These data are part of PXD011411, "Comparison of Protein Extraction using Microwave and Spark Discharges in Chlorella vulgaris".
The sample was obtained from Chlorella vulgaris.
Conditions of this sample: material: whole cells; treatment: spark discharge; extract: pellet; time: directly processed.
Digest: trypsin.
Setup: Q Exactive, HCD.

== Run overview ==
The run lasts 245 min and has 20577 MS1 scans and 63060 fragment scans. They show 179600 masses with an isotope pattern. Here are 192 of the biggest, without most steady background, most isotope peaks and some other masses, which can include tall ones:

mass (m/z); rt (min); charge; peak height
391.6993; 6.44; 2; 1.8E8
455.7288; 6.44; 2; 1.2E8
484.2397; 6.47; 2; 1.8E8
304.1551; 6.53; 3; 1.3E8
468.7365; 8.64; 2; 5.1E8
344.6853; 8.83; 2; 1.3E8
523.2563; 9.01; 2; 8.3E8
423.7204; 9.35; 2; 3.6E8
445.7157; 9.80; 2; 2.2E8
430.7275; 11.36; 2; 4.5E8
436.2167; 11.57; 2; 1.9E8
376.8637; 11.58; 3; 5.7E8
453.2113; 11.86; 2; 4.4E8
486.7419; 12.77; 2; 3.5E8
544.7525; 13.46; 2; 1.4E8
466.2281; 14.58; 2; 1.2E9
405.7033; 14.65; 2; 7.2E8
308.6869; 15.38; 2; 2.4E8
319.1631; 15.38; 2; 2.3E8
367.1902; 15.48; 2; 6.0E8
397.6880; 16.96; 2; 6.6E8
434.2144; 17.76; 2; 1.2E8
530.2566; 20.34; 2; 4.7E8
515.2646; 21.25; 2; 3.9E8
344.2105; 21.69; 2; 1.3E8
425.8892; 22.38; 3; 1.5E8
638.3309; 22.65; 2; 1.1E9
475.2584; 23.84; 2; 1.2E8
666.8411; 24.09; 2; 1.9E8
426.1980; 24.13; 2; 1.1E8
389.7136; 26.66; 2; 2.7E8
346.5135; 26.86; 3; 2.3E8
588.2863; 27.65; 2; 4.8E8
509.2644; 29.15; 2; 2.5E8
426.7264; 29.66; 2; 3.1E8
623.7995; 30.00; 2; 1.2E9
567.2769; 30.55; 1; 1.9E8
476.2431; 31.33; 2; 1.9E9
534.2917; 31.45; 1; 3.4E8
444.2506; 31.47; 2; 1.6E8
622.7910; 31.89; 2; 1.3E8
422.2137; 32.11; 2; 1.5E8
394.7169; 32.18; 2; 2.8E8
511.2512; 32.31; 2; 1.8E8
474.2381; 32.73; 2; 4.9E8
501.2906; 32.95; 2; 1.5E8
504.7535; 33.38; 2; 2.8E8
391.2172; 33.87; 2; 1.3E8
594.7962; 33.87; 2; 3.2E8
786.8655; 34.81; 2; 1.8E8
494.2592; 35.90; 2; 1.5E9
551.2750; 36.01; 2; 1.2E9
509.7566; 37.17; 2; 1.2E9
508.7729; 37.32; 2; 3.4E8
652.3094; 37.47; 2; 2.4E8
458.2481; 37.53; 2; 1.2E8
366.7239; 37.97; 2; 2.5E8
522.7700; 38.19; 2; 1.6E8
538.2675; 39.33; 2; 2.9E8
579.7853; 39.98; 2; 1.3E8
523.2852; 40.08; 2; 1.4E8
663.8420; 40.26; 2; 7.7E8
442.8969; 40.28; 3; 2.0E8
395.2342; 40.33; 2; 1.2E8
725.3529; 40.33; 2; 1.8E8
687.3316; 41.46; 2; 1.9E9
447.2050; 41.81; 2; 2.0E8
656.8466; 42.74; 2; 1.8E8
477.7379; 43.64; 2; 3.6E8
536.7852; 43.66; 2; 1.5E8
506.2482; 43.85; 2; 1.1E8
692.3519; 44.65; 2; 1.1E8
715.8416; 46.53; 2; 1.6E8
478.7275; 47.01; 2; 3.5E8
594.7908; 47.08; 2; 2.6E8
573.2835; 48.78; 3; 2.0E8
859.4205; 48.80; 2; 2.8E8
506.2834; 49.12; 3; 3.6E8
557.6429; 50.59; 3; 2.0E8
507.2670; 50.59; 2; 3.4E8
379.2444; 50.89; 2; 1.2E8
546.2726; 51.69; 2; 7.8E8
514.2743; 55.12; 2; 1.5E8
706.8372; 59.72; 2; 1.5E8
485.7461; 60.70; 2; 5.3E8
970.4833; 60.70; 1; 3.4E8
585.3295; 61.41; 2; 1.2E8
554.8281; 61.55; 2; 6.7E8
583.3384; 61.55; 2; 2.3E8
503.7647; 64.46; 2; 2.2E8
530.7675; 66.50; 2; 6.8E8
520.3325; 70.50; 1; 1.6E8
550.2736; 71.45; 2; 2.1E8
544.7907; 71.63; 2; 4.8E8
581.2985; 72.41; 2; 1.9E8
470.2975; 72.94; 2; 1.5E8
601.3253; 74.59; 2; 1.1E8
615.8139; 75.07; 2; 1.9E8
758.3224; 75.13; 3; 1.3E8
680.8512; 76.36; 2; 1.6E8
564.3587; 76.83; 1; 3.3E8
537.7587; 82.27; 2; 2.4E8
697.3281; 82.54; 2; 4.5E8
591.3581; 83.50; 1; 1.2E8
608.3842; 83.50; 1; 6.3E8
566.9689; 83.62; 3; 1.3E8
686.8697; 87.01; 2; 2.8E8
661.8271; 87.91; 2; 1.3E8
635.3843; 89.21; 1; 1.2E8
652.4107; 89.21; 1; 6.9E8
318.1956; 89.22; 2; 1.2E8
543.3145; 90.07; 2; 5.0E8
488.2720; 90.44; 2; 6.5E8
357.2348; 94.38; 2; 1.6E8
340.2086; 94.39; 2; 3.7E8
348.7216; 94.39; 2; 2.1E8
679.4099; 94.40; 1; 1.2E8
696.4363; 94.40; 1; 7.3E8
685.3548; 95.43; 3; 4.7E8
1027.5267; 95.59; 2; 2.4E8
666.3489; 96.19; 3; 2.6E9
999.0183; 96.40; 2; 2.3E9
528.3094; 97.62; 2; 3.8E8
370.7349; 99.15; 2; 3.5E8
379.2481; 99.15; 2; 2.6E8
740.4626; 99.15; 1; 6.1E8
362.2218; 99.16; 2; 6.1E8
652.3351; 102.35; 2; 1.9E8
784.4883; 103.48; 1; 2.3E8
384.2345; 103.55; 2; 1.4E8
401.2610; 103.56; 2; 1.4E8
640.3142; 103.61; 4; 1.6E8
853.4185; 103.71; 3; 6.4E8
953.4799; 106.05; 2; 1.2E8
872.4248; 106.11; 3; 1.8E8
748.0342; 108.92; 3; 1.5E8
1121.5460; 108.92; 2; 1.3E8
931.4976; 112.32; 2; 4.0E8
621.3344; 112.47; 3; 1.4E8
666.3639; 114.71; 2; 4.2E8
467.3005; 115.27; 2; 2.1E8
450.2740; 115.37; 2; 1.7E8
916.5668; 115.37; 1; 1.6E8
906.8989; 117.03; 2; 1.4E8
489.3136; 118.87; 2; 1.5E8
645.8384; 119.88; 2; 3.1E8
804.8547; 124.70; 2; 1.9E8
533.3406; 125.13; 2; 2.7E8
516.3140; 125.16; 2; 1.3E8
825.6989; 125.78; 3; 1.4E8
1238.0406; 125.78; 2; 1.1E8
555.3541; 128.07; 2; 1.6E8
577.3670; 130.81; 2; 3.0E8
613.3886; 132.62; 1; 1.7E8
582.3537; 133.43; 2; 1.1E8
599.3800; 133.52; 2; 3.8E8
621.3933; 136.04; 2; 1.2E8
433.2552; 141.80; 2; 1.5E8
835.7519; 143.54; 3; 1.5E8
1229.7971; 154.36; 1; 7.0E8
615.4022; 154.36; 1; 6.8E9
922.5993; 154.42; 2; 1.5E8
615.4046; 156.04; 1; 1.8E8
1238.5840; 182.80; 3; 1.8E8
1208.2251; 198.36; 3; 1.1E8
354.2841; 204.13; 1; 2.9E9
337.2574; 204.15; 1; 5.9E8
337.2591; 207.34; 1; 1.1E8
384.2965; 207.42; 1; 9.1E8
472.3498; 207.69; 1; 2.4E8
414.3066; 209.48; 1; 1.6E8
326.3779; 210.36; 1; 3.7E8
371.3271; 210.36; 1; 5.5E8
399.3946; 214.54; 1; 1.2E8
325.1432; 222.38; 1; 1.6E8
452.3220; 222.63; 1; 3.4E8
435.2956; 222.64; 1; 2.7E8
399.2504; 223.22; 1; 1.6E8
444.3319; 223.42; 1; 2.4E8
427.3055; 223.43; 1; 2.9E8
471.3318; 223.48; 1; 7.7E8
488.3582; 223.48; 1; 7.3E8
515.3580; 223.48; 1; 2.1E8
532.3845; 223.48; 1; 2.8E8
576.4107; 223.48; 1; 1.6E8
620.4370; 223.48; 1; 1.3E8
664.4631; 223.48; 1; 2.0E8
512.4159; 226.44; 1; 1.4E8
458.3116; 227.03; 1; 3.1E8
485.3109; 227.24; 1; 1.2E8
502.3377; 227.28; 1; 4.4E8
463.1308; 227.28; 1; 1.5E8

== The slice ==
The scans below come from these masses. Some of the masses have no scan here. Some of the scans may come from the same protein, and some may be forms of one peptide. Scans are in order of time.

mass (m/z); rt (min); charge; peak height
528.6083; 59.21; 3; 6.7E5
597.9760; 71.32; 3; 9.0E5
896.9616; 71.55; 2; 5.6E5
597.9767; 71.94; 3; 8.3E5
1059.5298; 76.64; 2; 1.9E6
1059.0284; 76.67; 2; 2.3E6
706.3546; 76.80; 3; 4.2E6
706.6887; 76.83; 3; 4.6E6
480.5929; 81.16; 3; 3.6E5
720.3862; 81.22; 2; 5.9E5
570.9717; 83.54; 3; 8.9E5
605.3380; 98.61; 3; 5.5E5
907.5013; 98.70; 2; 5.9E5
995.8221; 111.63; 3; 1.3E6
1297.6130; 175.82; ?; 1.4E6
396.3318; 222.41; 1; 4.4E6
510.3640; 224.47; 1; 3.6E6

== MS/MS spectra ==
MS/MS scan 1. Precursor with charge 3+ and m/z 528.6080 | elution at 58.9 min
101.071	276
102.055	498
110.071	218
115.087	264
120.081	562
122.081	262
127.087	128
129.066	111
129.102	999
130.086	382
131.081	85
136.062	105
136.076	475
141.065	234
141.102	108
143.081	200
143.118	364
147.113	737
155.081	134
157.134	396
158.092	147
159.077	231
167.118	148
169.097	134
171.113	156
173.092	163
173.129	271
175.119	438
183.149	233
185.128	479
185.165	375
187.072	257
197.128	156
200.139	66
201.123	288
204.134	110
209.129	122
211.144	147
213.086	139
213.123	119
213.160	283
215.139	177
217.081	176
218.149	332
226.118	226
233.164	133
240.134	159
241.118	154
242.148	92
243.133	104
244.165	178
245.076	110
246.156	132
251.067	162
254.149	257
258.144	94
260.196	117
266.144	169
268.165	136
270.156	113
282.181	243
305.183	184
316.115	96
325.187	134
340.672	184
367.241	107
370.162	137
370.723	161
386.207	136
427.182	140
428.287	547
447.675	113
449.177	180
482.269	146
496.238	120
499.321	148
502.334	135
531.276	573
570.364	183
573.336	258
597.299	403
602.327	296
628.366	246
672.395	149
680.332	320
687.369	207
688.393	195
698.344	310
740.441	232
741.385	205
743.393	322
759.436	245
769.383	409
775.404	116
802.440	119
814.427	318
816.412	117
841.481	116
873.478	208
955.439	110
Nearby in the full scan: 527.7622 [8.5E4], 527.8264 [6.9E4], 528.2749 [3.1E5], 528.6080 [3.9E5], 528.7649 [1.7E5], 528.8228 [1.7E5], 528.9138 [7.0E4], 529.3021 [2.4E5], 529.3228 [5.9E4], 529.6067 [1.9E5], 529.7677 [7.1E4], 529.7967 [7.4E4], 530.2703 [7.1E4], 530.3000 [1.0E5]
Proposed peptides:
- RPLDDTAADEAPLAK with an M+1 precursor | 0.99
Ions assigned: 102.055: E immonium, 129.102: y1-H2O, 130.086: y1-NH3, 147.113: y1, 175.119: b3-H2O++, 200.139: y2-H2O, 201.123: y2-NH3, 218.149: y2, 282.181: APL internal, 316.115: ADE internal, 340.672: b6-H2O++, 367.241: b3, 428.287: y4, 482.269: b4, 499.321: y5, 597.299: b5, 628.366: y6, 680.332: b6-H2O, 698.344: b6, 741.385: a7, 743.393: y7, 769.383: b7, 814.427: y8, 955.439: b9

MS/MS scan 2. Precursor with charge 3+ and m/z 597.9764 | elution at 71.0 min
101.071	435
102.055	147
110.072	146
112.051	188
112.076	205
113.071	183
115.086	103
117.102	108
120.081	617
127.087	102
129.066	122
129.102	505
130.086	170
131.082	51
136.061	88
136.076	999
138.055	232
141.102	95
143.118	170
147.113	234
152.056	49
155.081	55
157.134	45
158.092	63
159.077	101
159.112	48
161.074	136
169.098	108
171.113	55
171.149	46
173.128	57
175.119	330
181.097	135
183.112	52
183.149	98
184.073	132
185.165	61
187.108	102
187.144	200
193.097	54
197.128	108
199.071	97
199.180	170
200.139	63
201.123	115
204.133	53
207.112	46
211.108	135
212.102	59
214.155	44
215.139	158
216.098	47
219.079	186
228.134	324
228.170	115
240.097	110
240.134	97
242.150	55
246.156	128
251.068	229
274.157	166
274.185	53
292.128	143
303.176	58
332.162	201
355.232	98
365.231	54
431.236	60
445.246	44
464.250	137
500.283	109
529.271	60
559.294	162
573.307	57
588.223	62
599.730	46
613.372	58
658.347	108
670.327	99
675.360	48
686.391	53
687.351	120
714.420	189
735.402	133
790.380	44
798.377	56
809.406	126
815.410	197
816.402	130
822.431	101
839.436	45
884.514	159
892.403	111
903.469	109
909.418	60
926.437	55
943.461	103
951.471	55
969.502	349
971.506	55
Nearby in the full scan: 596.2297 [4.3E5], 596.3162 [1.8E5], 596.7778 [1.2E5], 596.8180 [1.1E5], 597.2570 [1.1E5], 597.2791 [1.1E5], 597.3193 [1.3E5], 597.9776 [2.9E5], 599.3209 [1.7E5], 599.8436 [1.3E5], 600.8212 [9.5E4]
Proposed peptides:
- AM(ox)LLQIYQQQQQQR | 0.99
Ions assigned: 101.071: Q immonium, 136.076: Y immonium, 155.081: b2-CH4SO, 158.092: y1-NH3, 175.119: y1, 219.079: b2, 303.176: y2, 332.162: b3, 355.232: LLQ internal, 431.236: y3, 445.246: b4, 559.294: y4, 573.307: b5, 670.327: y5-NH3, 686.391: b6, 687.351: y5, 798.377: y6-NH3, 815.410: y6, 926.437: y7-NH3, 943.461: y7

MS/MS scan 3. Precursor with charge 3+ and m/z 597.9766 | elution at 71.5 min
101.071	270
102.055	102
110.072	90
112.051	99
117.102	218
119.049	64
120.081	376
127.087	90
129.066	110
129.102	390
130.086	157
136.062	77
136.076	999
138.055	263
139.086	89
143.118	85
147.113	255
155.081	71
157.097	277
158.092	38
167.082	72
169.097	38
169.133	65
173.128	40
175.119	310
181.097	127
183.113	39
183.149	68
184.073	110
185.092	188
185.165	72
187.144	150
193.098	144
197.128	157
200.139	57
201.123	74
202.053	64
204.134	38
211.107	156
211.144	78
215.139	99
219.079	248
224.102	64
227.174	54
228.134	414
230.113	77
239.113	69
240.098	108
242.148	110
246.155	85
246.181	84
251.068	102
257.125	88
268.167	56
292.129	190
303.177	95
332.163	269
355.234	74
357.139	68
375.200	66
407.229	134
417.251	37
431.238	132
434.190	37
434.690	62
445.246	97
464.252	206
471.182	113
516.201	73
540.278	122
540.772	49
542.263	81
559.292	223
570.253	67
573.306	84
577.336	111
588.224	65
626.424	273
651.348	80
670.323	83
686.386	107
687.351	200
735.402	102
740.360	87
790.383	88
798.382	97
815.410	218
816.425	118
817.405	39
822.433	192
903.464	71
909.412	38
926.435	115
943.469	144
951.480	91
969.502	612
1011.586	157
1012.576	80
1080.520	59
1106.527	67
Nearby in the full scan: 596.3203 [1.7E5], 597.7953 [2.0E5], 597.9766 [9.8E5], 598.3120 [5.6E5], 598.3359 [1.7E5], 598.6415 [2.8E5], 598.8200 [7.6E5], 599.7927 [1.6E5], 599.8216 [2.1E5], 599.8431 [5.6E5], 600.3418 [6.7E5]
Same precursor as scan 2. Shared peaks include scan 2's b6, y1, y2, y3, y4, y5, y6 and y7.
Proposed peptides:
- AM(ox)LLQIYQQQQQQR | 0.99
Ions assigned: 101.071: Q immonium, 136.076: Y immonium, 155.081: b2-CH4SO, 158.092: y1-NH3, 175.119: y1, 219.079: b2, 268.167: b3-CH4SO, 303.177: y2, 332.163: b3, 355.234: LLQ internal, 417.251: a4, 431.238: y3, 445.246: b4, 542.263: y4-NH3, 559.292: y4, 573.306: b5, 670.323: y5-NH3, 686.386: b6, 687.351: y5, 798.382: y6-NH3, 815.410: y6, 926.435: y7-NH3, 943.469: y7, 1106.527: y8

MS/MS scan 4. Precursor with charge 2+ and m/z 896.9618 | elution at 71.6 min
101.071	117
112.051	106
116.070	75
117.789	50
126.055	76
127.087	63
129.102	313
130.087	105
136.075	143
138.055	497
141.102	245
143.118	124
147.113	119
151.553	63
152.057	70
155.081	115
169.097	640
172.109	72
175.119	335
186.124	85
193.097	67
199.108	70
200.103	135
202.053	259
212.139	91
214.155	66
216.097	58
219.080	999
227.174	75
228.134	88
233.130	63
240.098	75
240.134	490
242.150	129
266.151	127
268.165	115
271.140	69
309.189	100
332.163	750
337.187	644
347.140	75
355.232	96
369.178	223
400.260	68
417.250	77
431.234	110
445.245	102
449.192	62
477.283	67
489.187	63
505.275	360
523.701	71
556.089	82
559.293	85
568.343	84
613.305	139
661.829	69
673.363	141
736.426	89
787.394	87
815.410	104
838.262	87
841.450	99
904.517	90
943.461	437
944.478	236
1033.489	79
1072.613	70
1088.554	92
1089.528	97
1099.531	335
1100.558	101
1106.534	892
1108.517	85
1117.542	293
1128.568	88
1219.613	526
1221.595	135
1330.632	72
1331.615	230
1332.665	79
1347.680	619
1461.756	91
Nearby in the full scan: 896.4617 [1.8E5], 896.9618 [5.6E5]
Proposed peptides:
- AM(ox)LLQIYQQQQQQR with an M+1 precursor | 0.99
Ions assigned: 101.071: Q immonium, 136.075: Y immonium, 155.081: b2-CH4SO, 175.119: y1, 219.080: b2, 268.165: b3-CH4SO, 332.163: b3, 355.232: LLQ internal, 417.250: a4, 431.234: y3, 445.245: b4, 559.293: y4, 815.410: y6, 943.461: y7, 1088.554: b9-NH3, 1106.534: y8, 1219.613: y9, 1330.632: y10-NH3, 1347.680: y10

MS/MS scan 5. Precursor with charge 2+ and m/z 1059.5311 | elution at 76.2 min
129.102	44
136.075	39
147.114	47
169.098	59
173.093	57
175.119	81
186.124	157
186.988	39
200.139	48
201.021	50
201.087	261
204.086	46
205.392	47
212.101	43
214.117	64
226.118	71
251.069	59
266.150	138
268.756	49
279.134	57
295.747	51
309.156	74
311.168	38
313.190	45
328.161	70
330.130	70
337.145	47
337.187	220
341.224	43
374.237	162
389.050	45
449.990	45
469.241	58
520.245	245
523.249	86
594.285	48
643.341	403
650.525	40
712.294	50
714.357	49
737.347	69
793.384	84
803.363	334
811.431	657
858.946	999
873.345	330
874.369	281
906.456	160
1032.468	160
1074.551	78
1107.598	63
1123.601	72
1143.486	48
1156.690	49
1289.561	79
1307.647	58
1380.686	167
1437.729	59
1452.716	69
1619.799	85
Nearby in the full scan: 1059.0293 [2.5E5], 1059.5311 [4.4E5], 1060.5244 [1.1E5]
Proposed peptides:
- AEEAPPAAGEAGAALPAPGDGGIK with an M+1 precursor | 0.90
Ions assigned: 129.102: y1-H2O, 147.114: y1, 169.098: AP internal, 173.093: a2, 201.087: b2, 226.118: APG internal, 266.150: APP internal, 330.130: b3, 337.187: APPA internal, 374.237: y4, 523.249: PPAAGE internal, 643.341: y7, 737.347: b8, 811.431: y9, 858.946: y20++, 1123.601: y13

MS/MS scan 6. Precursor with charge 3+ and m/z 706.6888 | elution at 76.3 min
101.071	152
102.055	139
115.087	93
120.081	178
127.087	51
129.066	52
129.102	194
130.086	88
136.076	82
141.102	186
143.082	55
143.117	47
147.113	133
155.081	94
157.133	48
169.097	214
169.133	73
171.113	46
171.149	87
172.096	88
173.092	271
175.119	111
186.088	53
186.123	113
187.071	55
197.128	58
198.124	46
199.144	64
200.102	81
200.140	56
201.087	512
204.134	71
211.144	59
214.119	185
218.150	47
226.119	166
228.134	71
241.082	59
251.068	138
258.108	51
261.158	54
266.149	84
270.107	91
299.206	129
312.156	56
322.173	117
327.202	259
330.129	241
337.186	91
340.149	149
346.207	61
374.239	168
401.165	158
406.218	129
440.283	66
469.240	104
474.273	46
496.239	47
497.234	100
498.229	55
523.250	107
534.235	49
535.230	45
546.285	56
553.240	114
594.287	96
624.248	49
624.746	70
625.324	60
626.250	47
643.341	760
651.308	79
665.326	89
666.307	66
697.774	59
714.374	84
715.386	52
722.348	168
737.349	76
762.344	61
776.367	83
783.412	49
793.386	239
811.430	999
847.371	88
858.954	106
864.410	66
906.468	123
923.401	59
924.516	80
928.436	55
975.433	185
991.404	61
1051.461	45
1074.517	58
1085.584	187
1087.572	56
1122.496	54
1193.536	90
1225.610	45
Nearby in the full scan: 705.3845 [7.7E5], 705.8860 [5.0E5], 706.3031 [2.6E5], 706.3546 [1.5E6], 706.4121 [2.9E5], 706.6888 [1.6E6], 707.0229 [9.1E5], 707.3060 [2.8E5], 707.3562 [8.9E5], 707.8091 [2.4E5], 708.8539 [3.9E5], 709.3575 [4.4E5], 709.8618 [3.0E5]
Proposed peptides:
- AEEAPPAAGEAGAALPAPGDGGIK with an M+1 precursor | 0.99
Ions assigned: 102.055: E immonium, 129.102: y1-H2O, 130.086: y1-NH3, 147.113: y1, 173.092: a2, 200.102: AAG internal, 201.087: b2, 226.119: APG internal, 228.134: GGI internal, 258.108: AGE internal, 266.149: APP internal, 270.107: PGD internal, 299.206: y3-H2O, 322.173: y7++, 330.129: b3, 337.186: APPA internal, 374.239: y4, 401.165: b4, 406.218: y9++, 497.234: PAAGEA internal, 523.250: PPAAGE internal, 546.285: y6, 625.324: y7-H2O, 643.341: y7, 666.307: b7, 714.374: y8, 737.349: b8, 776.367: b9-H2O, 811.430: y9, 858.954: y20++, 923.401: b10, 924.516: y10, 1051.461: b12, 1122.496: b13, 1193.536: b14

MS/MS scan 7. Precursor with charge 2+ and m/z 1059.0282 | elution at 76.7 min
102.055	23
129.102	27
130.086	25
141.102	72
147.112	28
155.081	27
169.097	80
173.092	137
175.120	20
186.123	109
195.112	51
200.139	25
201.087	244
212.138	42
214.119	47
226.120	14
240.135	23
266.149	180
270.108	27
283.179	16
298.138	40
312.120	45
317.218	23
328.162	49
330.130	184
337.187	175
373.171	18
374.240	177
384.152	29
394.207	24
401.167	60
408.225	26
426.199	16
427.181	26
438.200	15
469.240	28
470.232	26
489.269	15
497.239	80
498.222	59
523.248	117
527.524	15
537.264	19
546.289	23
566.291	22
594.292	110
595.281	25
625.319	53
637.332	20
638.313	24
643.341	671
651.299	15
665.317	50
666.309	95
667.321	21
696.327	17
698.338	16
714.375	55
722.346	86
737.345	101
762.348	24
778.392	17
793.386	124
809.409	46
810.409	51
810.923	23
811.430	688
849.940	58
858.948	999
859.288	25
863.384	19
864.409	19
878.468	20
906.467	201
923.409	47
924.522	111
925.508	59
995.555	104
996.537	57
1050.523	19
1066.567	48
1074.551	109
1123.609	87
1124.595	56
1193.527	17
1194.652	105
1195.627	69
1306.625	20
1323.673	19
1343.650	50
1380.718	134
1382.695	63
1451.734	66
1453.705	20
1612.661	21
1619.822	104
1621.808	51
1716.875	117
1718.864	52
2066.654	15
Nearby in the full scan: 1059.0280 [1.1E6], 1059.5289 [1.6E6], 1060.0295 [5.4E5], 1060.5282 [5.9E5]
Proposed peptides:
- AEEAPPAAGEAGAALPAPGDGGIK | 0.99
Ions assigned: 102.055: E immonium, 129.102: y1-H2O, 130.086: y1-NH3, 141.102: AP-CO internal, 147.112: y1, 155.081: PG internal, 169.097: AP internal, 173.092: a2, 195.112: PP internal, 201.087: b2, 226.120: APG internal, 240.135: PAA internal, 266.149: APP internal, 270.108: PGD internal, 298.138: EAP internal, 312.120: b3-H2O, 317.218: y3, 330.130: b3, 337.187: APPA internal, 373.171: a4, 374.240: y4, 384.152: PGDGG internal, 394.207: PPAAG internal, 401.167: b4, 426.199: PAAGE internal, 427.181: EEAP internal, 438.200: PAPGD internal, 489.269: y5, 497.239: PAAGEA internal, 498.222: b5, 523.248: PPAAGE internal, 546.289: y6, 595.281: b6, 625.319: y7-H2O, 638.313: a7, 643.341: y7, 666.309: b7, 714.375: y8, 737.345: b8, 810.409: y19++, 811.430: y9, 849.940: y20-H2O++, 858.948: y20++, 923.409: b10, 924.522: y10, 995.555: y11, 1050.523: precursor-NH3++, 1123.609: y13, 1193.527: b14, 1194.652: y14, 1306.625: b15, 1323.673: y15, 1380.718: y16, 1451.734: y17, 1619.822: y19, 1716.875: y20

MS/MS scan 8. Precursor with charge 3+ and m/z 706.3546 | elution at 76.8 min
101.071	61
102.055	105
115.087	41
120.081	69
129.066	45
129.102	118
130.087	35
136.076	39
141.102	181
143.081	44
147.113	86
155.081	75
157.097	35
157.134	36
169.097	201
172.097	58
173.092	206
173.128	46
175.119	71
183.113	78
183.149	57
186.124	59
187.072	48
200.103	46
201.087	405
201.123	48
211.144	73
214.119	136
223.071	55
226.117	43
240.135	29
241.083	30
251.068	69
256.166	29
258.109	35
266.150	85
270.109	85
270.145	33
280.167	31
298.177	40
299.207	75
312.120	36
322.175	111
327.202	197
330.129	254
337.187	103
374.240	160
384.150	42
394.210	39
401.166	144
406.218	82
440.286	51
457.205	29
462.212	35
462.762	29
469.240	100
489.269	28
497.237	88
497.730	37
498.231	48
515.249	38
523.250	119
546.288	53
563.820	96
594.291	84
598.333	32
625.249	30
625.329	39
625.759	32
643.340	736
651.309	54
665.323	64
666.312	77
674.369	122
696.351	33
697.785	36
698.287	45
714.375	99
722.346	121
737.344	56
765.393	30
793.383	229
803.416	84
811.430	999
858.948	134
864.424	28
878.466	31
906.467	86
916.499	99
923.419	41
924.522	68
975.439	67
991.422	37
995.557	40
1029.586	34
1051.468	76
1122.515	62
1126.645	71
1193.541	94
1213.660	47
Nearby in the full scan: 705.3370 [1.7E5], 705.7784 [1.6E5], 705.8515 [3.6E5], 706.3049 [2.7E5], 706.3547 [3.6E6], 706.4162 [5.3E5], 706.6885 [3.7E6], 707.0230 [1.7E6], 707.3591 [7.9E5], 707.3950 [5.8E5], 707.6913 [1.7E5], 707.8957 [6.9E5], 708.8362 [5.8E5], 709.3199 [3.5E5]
The same neutral mass as scan 7, at another charge and at about the same time. Shared peaks include scan 7's y5, y6, y7, y8, y9, y10, y11 and y20++.
Proposed peptides:
- AEEAPPAAGEAGAALPAPGDGGIK | 0.99
Ions assigned: 101.071: AG-CO internal, 102.055: E immonium, 115.087: AA-CO internal, 129.066: AG internal, 129.102: y1-H2O, 130.087: y1-NH3, 141.102: AP-CO internal, 143.081: AA internal, 147.113: y1, 155.081: PG internal, 169.097: AP internal, 173.092: a2, 183.149: LP-CO internal, 187.072: GE internal, 200.103: AAG internal, 201.087: b2, 211.144: LP internal, 226.117: APG internal, 240.135: PAA internal, 256.166: AAL internal, 258.109: AGE internal, 266.150: APP internal, 270.109: PGD internal, 299.207: y3-H2O, 312.120: b3-H2O, 322.175: y7++, 330.129: b3, 337.187: APPA internal, 374.240: y4, 384.150: PGDGG internal, 394.210: PPAAG internal, 401.166: b4, 406.218: y9++, 462.762: y10++, 489.269: y5, 497.237: PAAGEA internal, 523.250: PPAAGE internal, 546.288: y6, 625.329: y7-H2O, 643.340: y7, 666.312: b7, 714.375: y8, 737.344: b8, 811.430: y9, 858.948: y20++, 923.419: b10, 924.522: y10, 995.557: y11, 1051.468: b12, 1122.515: b13, 1193.541: b14

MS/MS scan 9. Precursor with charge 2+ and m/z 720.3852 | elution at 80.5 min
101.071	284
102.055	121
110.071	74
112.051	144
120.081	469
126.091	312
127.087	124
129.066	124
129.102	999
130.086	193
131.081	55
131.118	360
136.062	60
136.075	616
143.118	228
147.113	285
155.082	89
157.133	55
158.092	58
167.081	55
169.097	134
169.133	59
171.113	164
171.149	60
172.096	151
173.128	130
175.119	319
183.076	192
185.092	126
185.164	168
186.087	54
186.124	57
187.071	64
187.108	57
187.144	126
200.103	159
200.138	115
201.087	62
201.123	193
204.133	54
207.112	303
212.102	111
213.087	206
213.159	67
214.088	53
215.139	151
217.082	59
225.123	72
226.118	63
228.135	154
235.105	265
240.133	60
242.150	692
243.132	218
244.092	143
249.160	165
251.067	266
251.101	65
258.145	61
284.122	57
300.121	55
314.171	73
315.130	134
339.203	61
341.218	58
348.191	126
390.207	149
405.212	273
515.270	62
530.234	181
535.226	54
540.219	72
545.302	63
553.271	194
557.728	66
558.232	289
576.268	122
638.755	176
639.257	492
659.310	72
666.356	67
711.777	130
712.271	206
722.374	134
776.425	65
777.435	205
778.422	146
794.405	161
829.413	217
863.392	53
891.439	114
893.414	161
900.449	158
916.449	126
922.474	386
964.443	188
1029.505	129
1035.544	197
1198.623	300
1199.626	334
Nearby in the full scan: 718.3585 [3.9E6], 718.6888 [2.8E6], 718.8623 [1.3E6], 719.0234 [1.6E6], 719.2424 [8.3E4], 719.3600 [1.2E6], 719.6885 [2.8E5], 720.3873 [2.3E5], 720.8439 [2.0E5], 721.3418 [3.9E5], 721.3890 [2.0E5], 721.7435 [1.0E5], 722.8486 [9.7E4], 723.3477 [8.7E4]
Proposed peptides:
- LQYIQQLYSQR | 0.99
Ions assigned: 101.071: Q immonium, 136.075: Y immonium, 158.092: y1-NH3, 175.119: y1, 225.123: b2-NH3, 242.150: b2, 390.207: y3, 405.212: b3, 553.271: y4, 666.356: y5, 794.405: y6, 922.474: y7, 1035.544: y8, 1198.623: y9, 1199.626: y9 isotope
Probable co-eluting peptide: SFLEAGLM(ox)GGDATR (2+, m/z 720.84): 235.105: b2, 348.191: b3, 576.268: y6, 893.414: y9, 964.443: y10

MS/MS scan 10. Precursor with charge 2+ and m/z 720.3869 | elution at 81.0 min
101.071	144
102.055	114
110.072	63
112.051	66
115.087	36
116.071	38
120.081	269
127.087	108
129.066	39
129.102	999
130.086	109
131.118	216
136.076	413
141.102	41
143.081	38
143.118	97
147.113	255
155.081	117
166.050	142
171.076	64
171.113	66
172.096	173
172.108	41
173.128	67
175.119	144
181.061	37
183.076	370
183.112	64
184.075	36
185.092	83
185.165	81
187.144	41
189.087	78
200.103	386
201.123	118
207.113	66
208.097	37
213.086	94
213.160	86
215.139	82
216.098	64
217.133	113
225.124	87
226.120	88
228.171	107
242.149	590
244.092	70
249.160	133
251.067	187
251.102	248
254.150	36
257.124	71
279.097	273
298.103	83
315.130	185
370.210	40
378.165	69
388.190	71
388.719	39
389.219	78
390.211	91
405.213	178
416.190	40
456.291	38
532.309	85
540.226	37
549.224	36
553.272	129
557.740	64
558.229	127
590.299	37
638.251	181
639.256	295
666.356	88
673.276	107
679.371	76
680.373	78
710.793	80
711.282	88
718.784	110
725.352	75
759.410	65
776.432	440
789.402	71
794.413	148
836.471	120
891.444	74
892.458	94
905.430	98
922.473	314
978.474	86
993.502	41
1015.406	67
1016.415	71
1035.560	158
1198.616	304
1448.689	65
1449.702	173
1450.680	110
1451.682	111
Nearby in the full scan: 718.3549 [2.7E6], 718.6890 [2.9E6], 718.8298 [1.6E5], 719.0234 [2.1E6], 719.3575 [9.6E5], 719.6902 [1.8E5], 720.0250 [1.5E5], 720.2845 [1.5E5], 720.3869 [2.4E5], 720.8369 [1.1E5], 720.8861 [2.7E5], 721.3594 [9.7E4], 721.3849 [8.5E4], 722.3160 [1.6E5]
Same precursor as scan 9. The peaks in common include that scan's y1, y3, y4, y5, y6, y7, y8 and y9.
Proposed peptides:
- LQYIQQLYSQR | 0.99
Ions assigned: 101.071: Q immonium, 136.076: Y immonium, 175.119: y1, 225.124: b2-NH3, 242.149: b2, 370.210: IQQ internal, 388.190: b3-NH3, 390.211: y3, 405.213: b3, 553.272: y4, 666.356: y5, 794.413: y6, 922.473: y7, 1035.560: y8, 1198.616: y9

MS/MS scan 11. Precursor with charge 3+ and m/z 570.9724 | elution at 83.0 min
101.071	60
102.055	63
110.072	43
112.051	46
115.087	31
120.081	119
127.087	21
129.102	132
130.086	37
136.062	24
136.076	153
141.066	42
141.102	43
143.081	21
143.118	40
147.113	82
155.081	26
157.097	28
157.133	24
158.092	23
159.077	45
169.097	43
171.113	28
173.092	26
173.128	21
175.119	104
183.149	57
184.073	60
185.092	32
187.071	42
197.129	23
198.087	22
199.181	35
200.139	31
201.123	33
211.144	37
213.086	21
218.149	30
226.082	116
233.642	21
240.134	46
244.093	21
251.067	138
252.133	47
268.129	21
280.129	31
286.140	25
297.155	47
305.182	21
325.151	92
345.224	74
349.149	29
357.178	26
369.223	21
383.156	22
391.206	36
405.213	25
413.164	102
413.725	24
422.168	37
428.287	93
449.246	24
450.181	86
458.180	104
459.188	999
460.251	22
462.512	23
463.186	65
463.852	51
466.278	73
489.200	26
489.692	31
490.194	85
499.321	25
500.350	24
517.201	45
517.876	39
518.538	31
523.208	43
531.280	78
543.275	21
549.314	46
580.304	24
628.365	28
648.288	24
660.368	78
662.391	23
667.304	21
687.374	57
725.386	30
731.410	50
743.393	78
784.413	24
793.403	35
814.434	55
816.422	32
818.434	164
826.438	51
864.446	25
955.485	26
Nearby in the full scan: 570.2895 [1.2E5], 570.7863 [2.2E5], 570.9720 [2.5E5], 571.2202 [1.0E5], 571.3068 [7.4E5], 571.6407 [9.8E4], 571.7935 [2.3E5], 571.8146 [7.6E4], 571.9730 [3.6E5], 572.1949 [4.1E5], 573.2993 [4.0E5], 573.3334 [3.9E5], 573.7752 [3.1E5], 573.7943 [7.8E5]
Proposed peptides:
- KRPLDDTAADEAPLAK | 0.90
Ions assigned: 102.055: E immonium, 129.102: y1-H2O, 130.086: y1-NH3, 147.113: y1, 200.139: y2-H2O, 201.123: y2-NH3, 218.149: y2, 405.213: b7-NH3++, 413.725: b7++, 428.287: y4, 449.246: b8++, 499.321: y5, 628.365: y6, 725.386: b6, 743.393: y7, 814.434: y8, 826.438: b7

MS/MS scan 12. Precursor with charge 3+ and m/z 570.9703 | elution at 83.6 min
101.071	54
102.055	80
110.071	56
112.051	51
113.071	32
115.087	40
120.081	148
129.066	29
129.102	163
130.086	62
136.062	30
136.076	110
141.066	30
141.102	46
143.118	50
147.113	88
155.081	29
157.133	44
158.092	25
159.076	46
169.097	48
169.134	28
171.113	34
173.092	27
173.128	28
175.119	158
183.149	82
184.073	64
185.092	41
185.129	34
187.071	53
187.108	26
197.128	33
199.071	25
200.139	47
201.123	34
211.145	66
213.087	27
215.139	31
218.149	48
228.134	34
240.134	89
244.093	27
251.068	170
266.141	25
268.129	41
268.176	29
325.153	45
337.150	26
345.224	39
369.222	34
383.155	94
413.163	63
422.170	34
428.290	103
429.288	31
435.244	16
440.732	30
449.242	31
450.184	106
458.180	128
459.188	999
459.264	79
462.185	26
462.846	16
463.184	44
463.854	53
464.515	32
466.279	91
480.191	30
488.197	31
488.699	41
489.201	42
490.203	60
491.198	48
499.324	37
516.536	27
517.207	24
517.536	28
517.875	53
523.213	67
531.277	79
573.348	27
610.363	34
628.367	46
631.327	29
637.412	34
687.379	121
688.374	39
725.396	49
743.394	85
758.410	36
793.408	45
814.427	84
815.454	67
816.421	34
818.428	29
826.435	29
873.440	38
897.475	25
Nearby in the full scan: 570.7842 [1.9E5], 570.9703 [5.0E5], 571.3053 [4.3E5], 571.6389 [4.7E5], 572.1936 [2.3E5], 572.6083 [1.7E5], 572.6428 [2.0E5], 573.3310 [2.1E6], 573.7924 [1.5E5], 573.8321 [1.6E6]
Same precursor as scan 11. Recurring here: scan 11's b8++, y1, y2, y4, y5, y6, y7 and y8.
Proposed peptides:
- KRPLDDTAADEAPLAK | 0.90
Ions assigned: 102.055: E immonium, 129.102: y1-H2O, 130.086: y1-NH3, 147.113: y1, 200.139: y2-H2O, 201.123: y2-NH3, 218.149: y2, 268.176: b2-NH3, 428.290: y4, 440.732: b8-NH3++, 449.242: b8++, 499.324: y5, 610.363: b5, 628.367: y6, 725.396: b6, 743.394: y7, 814.427: y8, 826.435: b7, 897.475: b8

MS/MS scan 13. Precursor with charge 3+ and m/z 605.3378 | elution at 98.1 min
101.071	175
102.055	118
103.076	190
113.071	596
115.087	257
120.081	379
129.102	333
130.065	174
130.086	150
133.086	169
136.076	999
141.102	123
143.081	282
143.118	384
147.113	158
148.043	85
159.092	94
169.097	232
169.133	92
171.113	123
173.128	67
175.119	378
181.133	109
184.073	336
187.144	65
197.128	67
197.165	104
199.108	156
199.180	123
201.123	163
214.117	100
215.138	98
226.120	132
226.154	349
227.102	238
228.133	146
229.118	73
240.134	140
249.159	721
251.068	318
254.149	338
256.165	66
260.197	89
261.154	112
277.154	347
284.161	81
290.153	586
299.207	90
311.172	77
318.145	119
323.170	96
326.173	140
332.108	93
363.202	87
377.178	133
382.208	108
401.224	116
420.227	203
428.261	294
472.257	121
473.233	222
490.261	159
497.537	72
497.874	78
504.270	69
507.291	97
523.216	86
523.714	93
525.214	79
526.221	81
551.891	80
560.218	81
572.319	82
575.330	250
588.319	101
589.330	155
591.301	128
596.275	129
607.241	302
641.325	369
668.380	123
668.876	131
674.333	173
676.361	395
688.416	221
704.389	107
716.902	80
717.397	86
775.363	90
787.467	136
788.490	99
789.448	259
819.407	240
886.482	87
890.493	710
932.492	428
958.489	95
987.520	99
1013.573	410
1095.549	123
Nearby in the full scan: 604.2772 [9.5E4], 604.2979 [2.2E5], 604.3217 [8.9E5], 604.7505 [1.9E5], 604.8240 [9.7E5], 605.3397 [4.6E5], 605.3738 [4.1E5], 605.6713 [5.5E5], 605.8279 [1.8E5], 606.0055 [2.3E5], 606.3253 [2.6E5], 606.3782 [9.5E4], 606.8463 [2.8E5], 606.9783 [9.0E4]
Proposed peptides:
- AAAPAPPPQPEVLFPVGR | 0.99
Ions assigned: 101.071: Q immonium, 102.055: E immonium, 115.087: a2, 120.081: F immonium, 143.081: b2, 175.119: y1, 214.117: b3, 311.172: b4, 382.208: b5, 428.261: y4, 507.291: y9++, 575.330: y5, 668.380: y12++, 668.876: y12++ isotope, 688.416: y6, 716.902: y13++, 717.397: y13++ isotope, 1013.573: y9
Probable co-eluting peptide: IYLDISDEIK (2+, m/z 604.82): 147.113: y1, 260.197: y2, 277.154: b2, 591.301: y5, 819.407: y7, 932.492: y8, 1095.549: y9

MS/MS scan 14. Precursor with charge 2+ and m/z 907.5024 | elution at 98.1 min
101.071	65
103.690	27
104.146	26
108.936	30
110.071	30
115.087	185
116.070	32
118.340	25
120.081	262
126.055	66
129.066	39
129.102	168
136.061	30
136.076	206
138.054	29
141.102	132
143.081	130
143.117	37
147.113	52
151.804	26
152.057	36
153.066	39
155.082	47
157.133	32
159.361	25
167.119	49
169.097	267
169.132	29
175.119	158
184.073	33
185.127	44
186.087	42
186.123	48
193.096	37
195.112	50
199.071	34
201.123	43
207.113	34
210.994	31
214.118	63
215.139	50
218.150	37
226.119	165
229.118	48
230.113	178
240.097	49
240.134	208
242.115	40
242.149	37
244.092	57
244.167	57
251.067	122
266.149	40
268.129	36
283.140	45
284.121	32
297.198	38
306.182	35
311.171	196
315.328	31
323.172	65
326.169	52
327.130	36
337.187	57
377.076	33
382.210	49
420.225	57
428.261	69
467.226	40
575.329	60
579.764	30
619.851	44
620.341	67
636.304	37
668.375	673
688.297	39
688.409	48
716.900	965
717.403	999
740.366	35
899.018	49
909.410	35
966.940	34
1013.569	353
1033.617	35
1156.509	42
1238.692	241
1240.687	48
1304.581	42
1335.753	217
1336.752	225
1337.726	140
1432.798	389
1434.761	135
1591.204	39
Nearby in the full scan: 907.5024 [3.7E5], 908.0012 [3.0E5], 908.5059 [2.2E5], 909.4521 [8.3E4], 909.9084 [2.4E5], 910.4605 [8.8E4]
The same neutral mass as scan 13, in a different charge state and at about the same time. Recurring here: scan 13's b5, y1, y4, y5, y6, y9, y12++ and y13++.
Proposed peptides:
- AAAPAPPPQPEVLFPVGR | 0.99
Ions assigned: 101.071: Q immonium, 115.087: a2, 120.081: F immonium, 141.102: AP-CO internal, 143.081: b2, 167.119: PP-CO internal, 169.097: AP internal, 175.119: y1, 186.123: a3, 195.112: PP internal, 201.123: EV-CO internal, 214.118: b3, 226.119: PQ internal, 229.118: EV internal, 240.134: AAP internal, 266.149: PAP internal, 311.171: b4, 323.172: PPQ internal, 326.169: PEV internal, 337.187: APAP internal, 382.210: b5, 420.225: PPPQ internal, 428.261: y4, 575.329: y5, 619.851: y11++, 668.375: y12++, 688.409: y6, 716.900: y13++, 717.403: y13++ isotope, 1013.569: y9, 1238.692: y11, 1335.753: y12, 1336.752: y12 isotope, 1432.798: y13

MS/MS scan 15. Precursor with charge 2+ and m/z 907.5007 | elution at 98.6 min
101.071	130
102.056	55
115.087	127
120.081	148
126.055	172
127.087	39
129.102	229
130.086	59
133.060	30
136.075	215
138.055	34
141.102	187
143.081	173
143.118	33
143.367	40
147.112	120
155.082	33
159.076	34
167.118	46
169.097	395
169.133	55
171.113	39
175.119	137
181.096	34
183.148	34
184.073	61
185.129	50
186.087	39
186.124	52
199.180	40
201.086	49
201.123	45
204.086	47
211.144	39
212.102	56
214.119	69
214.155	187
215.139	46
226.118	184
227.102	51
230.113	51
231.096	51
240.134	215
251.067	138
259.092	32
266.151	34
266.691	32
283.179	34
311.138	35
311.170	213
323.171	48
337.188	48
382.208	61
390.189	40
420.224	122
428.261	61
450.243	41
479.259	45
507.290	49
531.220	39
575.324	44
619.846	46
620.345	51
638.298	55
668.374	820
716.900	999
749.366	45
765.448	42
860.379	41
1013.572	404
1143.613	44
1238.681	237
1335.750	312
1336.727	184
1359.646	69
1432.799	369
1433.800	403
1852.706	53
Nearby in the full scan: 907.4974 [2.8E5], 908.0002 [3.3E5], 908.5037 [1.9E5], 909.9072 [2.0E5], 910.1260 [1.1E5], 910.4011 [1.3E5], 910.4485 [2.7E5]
The same precursor as scan 14. Recurring here: scan 14's y5, y9, y11, y11++, y12, y12++, y13 and y13++.
Proposed peptides:
- AAAPAPPPQPEVLFPVGR | 0.99
Ions assigned: 101.071: Q immonium, 102.056: E immonium, 115.087: a2, 120.081: F immonium, 141.102: AP-CO internal, 143.081: b2, 169.097: AP internal, 175.119: y1, 186.124: a3, 214.119: b3, 226.118: PQ internal, 227.102: PE internal, 240.134: AAP internal, 266.151: PAP internal, 311.170: b4, 323.171: PPQ internal, 337.188: APAP internal, 382.208: b5, 420.224: PPPQ internal, 428.261: y4, 479.259: b6, 507.290: y9++, 575.324: y5, 619.846: y11++, 620.345: y11++ isotope, 668.374: y12++, 716.900: y13++, 1013.572: y9, 1238.681: y11, 1335.750: y12, 1432.799: y13, 1433.800: y13 isotope

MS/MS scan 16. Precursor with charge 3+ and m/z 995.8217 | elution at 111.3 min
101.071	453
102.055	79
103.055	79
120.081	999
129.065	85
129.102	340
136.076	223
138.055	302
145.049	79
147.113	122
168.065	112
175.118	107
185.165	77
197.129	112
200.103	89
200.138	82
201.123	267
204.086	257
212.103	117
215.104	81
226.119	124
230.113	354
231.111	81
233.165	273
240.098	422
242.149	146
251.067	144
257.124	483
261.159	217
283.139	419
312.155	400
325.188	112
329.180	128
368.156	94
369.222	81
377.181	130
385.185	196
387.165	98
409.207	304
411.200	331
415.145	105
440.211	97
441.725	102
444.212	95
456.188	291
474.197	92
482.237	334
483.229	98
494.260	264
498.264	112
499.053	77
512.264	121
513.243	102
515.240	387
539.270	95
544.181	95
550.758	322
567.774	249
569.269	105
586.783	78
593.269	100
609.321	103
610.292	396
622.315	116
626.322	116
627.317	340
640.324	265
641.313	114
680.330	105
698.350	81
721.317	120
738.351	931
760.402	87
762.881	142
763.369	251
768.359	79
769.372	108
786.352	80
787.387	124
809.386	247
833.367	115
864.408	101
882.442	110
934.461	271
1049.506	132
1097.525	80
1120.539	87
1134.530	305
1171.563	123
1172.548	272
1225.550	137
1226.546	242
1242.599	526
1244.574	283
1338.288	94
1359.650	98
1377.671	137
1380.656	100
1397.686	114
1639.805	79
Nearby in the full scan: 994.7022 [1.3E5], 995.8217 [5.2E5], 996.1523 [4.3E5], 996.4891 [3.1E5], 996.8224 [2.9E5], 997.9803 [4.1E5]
Proposed peptides:
- LQQQQQQM(ox)AAAPGQQAQQPVDVTQFLS with an M+1 precursor | 0.80
- something unlisted | 0.20
Ions assigned: 101.071: Q immonium, 120.081: F immonium, 201.123: y2-H2O, 242.149: b2, 494.260: y4, 498.264: b4, 626.322: b5, 882.442: b7, 1171.563: b10, 1225.550: b11-NH3, 1226.546: b11-NH3 isotope, 1242.599: b11

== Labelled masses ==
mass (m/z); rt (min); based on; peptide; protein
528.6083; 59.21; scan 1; RPLDDTAADEAPLAK with an M+1 precursor; Uncharacterized protein (A0A9D4Z086)
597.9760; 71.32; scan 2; AM(ox)LLQIYQQQQQQR; Uncharacterized protein (A0A9D4Z086)
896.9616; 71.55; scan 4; AM(ox)LLQIYQQQQQQR with an M+1 precursor; Uncharacterized protein (A0A9D4Z086)
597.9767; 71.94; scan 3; AM(ox)LLQIYQQQQQQR; Uncharacterized protein (A0A9D4Z086)
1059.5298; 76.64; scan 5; AEEAPPAAGEAGAALPAPGDGGIK with an M+1 precursor; Uncharacterized protein (A0A9D4Z086)
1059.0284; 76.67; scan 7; AEEAPPAAGEAGAALPAPGDGGIK; Uncharacterized protein (A0A9D4Z086)
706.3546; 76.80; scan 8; AEEAPPAAGEAGAALPAPGDGGIK; Uncharacterized protein (A0A9D4Z086)
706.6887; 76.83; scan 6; AEEAPPAAGEAGAALPAPGDGGIK with an M+1 precursor; Uncharacterized protein (A0A9D4Z086)
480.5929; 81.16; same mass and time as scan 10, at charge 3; LQYIQQLYSQR; Uncharacterized protein (A0A9D4Z086)
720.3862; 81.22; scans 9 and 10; LQYIQQLYSQR; Uncharacterized protein (A0A9D4Z086)
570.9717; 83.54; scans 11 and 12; KRPLDDTAADEAPLAK; Uncharacterized protein (A0A9D4Z086)
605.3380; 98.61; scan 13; AAAPAPPPQPEVLFPVGR; Uncharacterized protein (A0A9D4Z086)
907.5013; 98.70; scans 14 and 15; AAAPAPPPQPEVLFPVGR; Uncharacterized protein (A0A9D4Z086)
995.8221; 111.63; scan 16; LQQQQQQM(ox)AAAPGQQAQQPVDVTQFLS with an M+1 precursor (uncertain); Uncharacterized protein (A0A9D4Z086), if the peptide is right
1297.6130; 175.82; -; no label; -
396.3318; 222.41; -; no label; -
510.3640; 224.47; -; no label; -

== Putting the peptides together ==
- Scans 1, 2, 3, 4, 5, 6, 7, 8, 9, 10, 11, 12, 13, 14 and 15: 6 peptides of Uncharacterized protein (D9Q98_001716, A0A9D4Z086). These scans cover residues 87-126, 169-186, 384-394 and 457-470 of its 505 residues. Scan 16 may belong here too.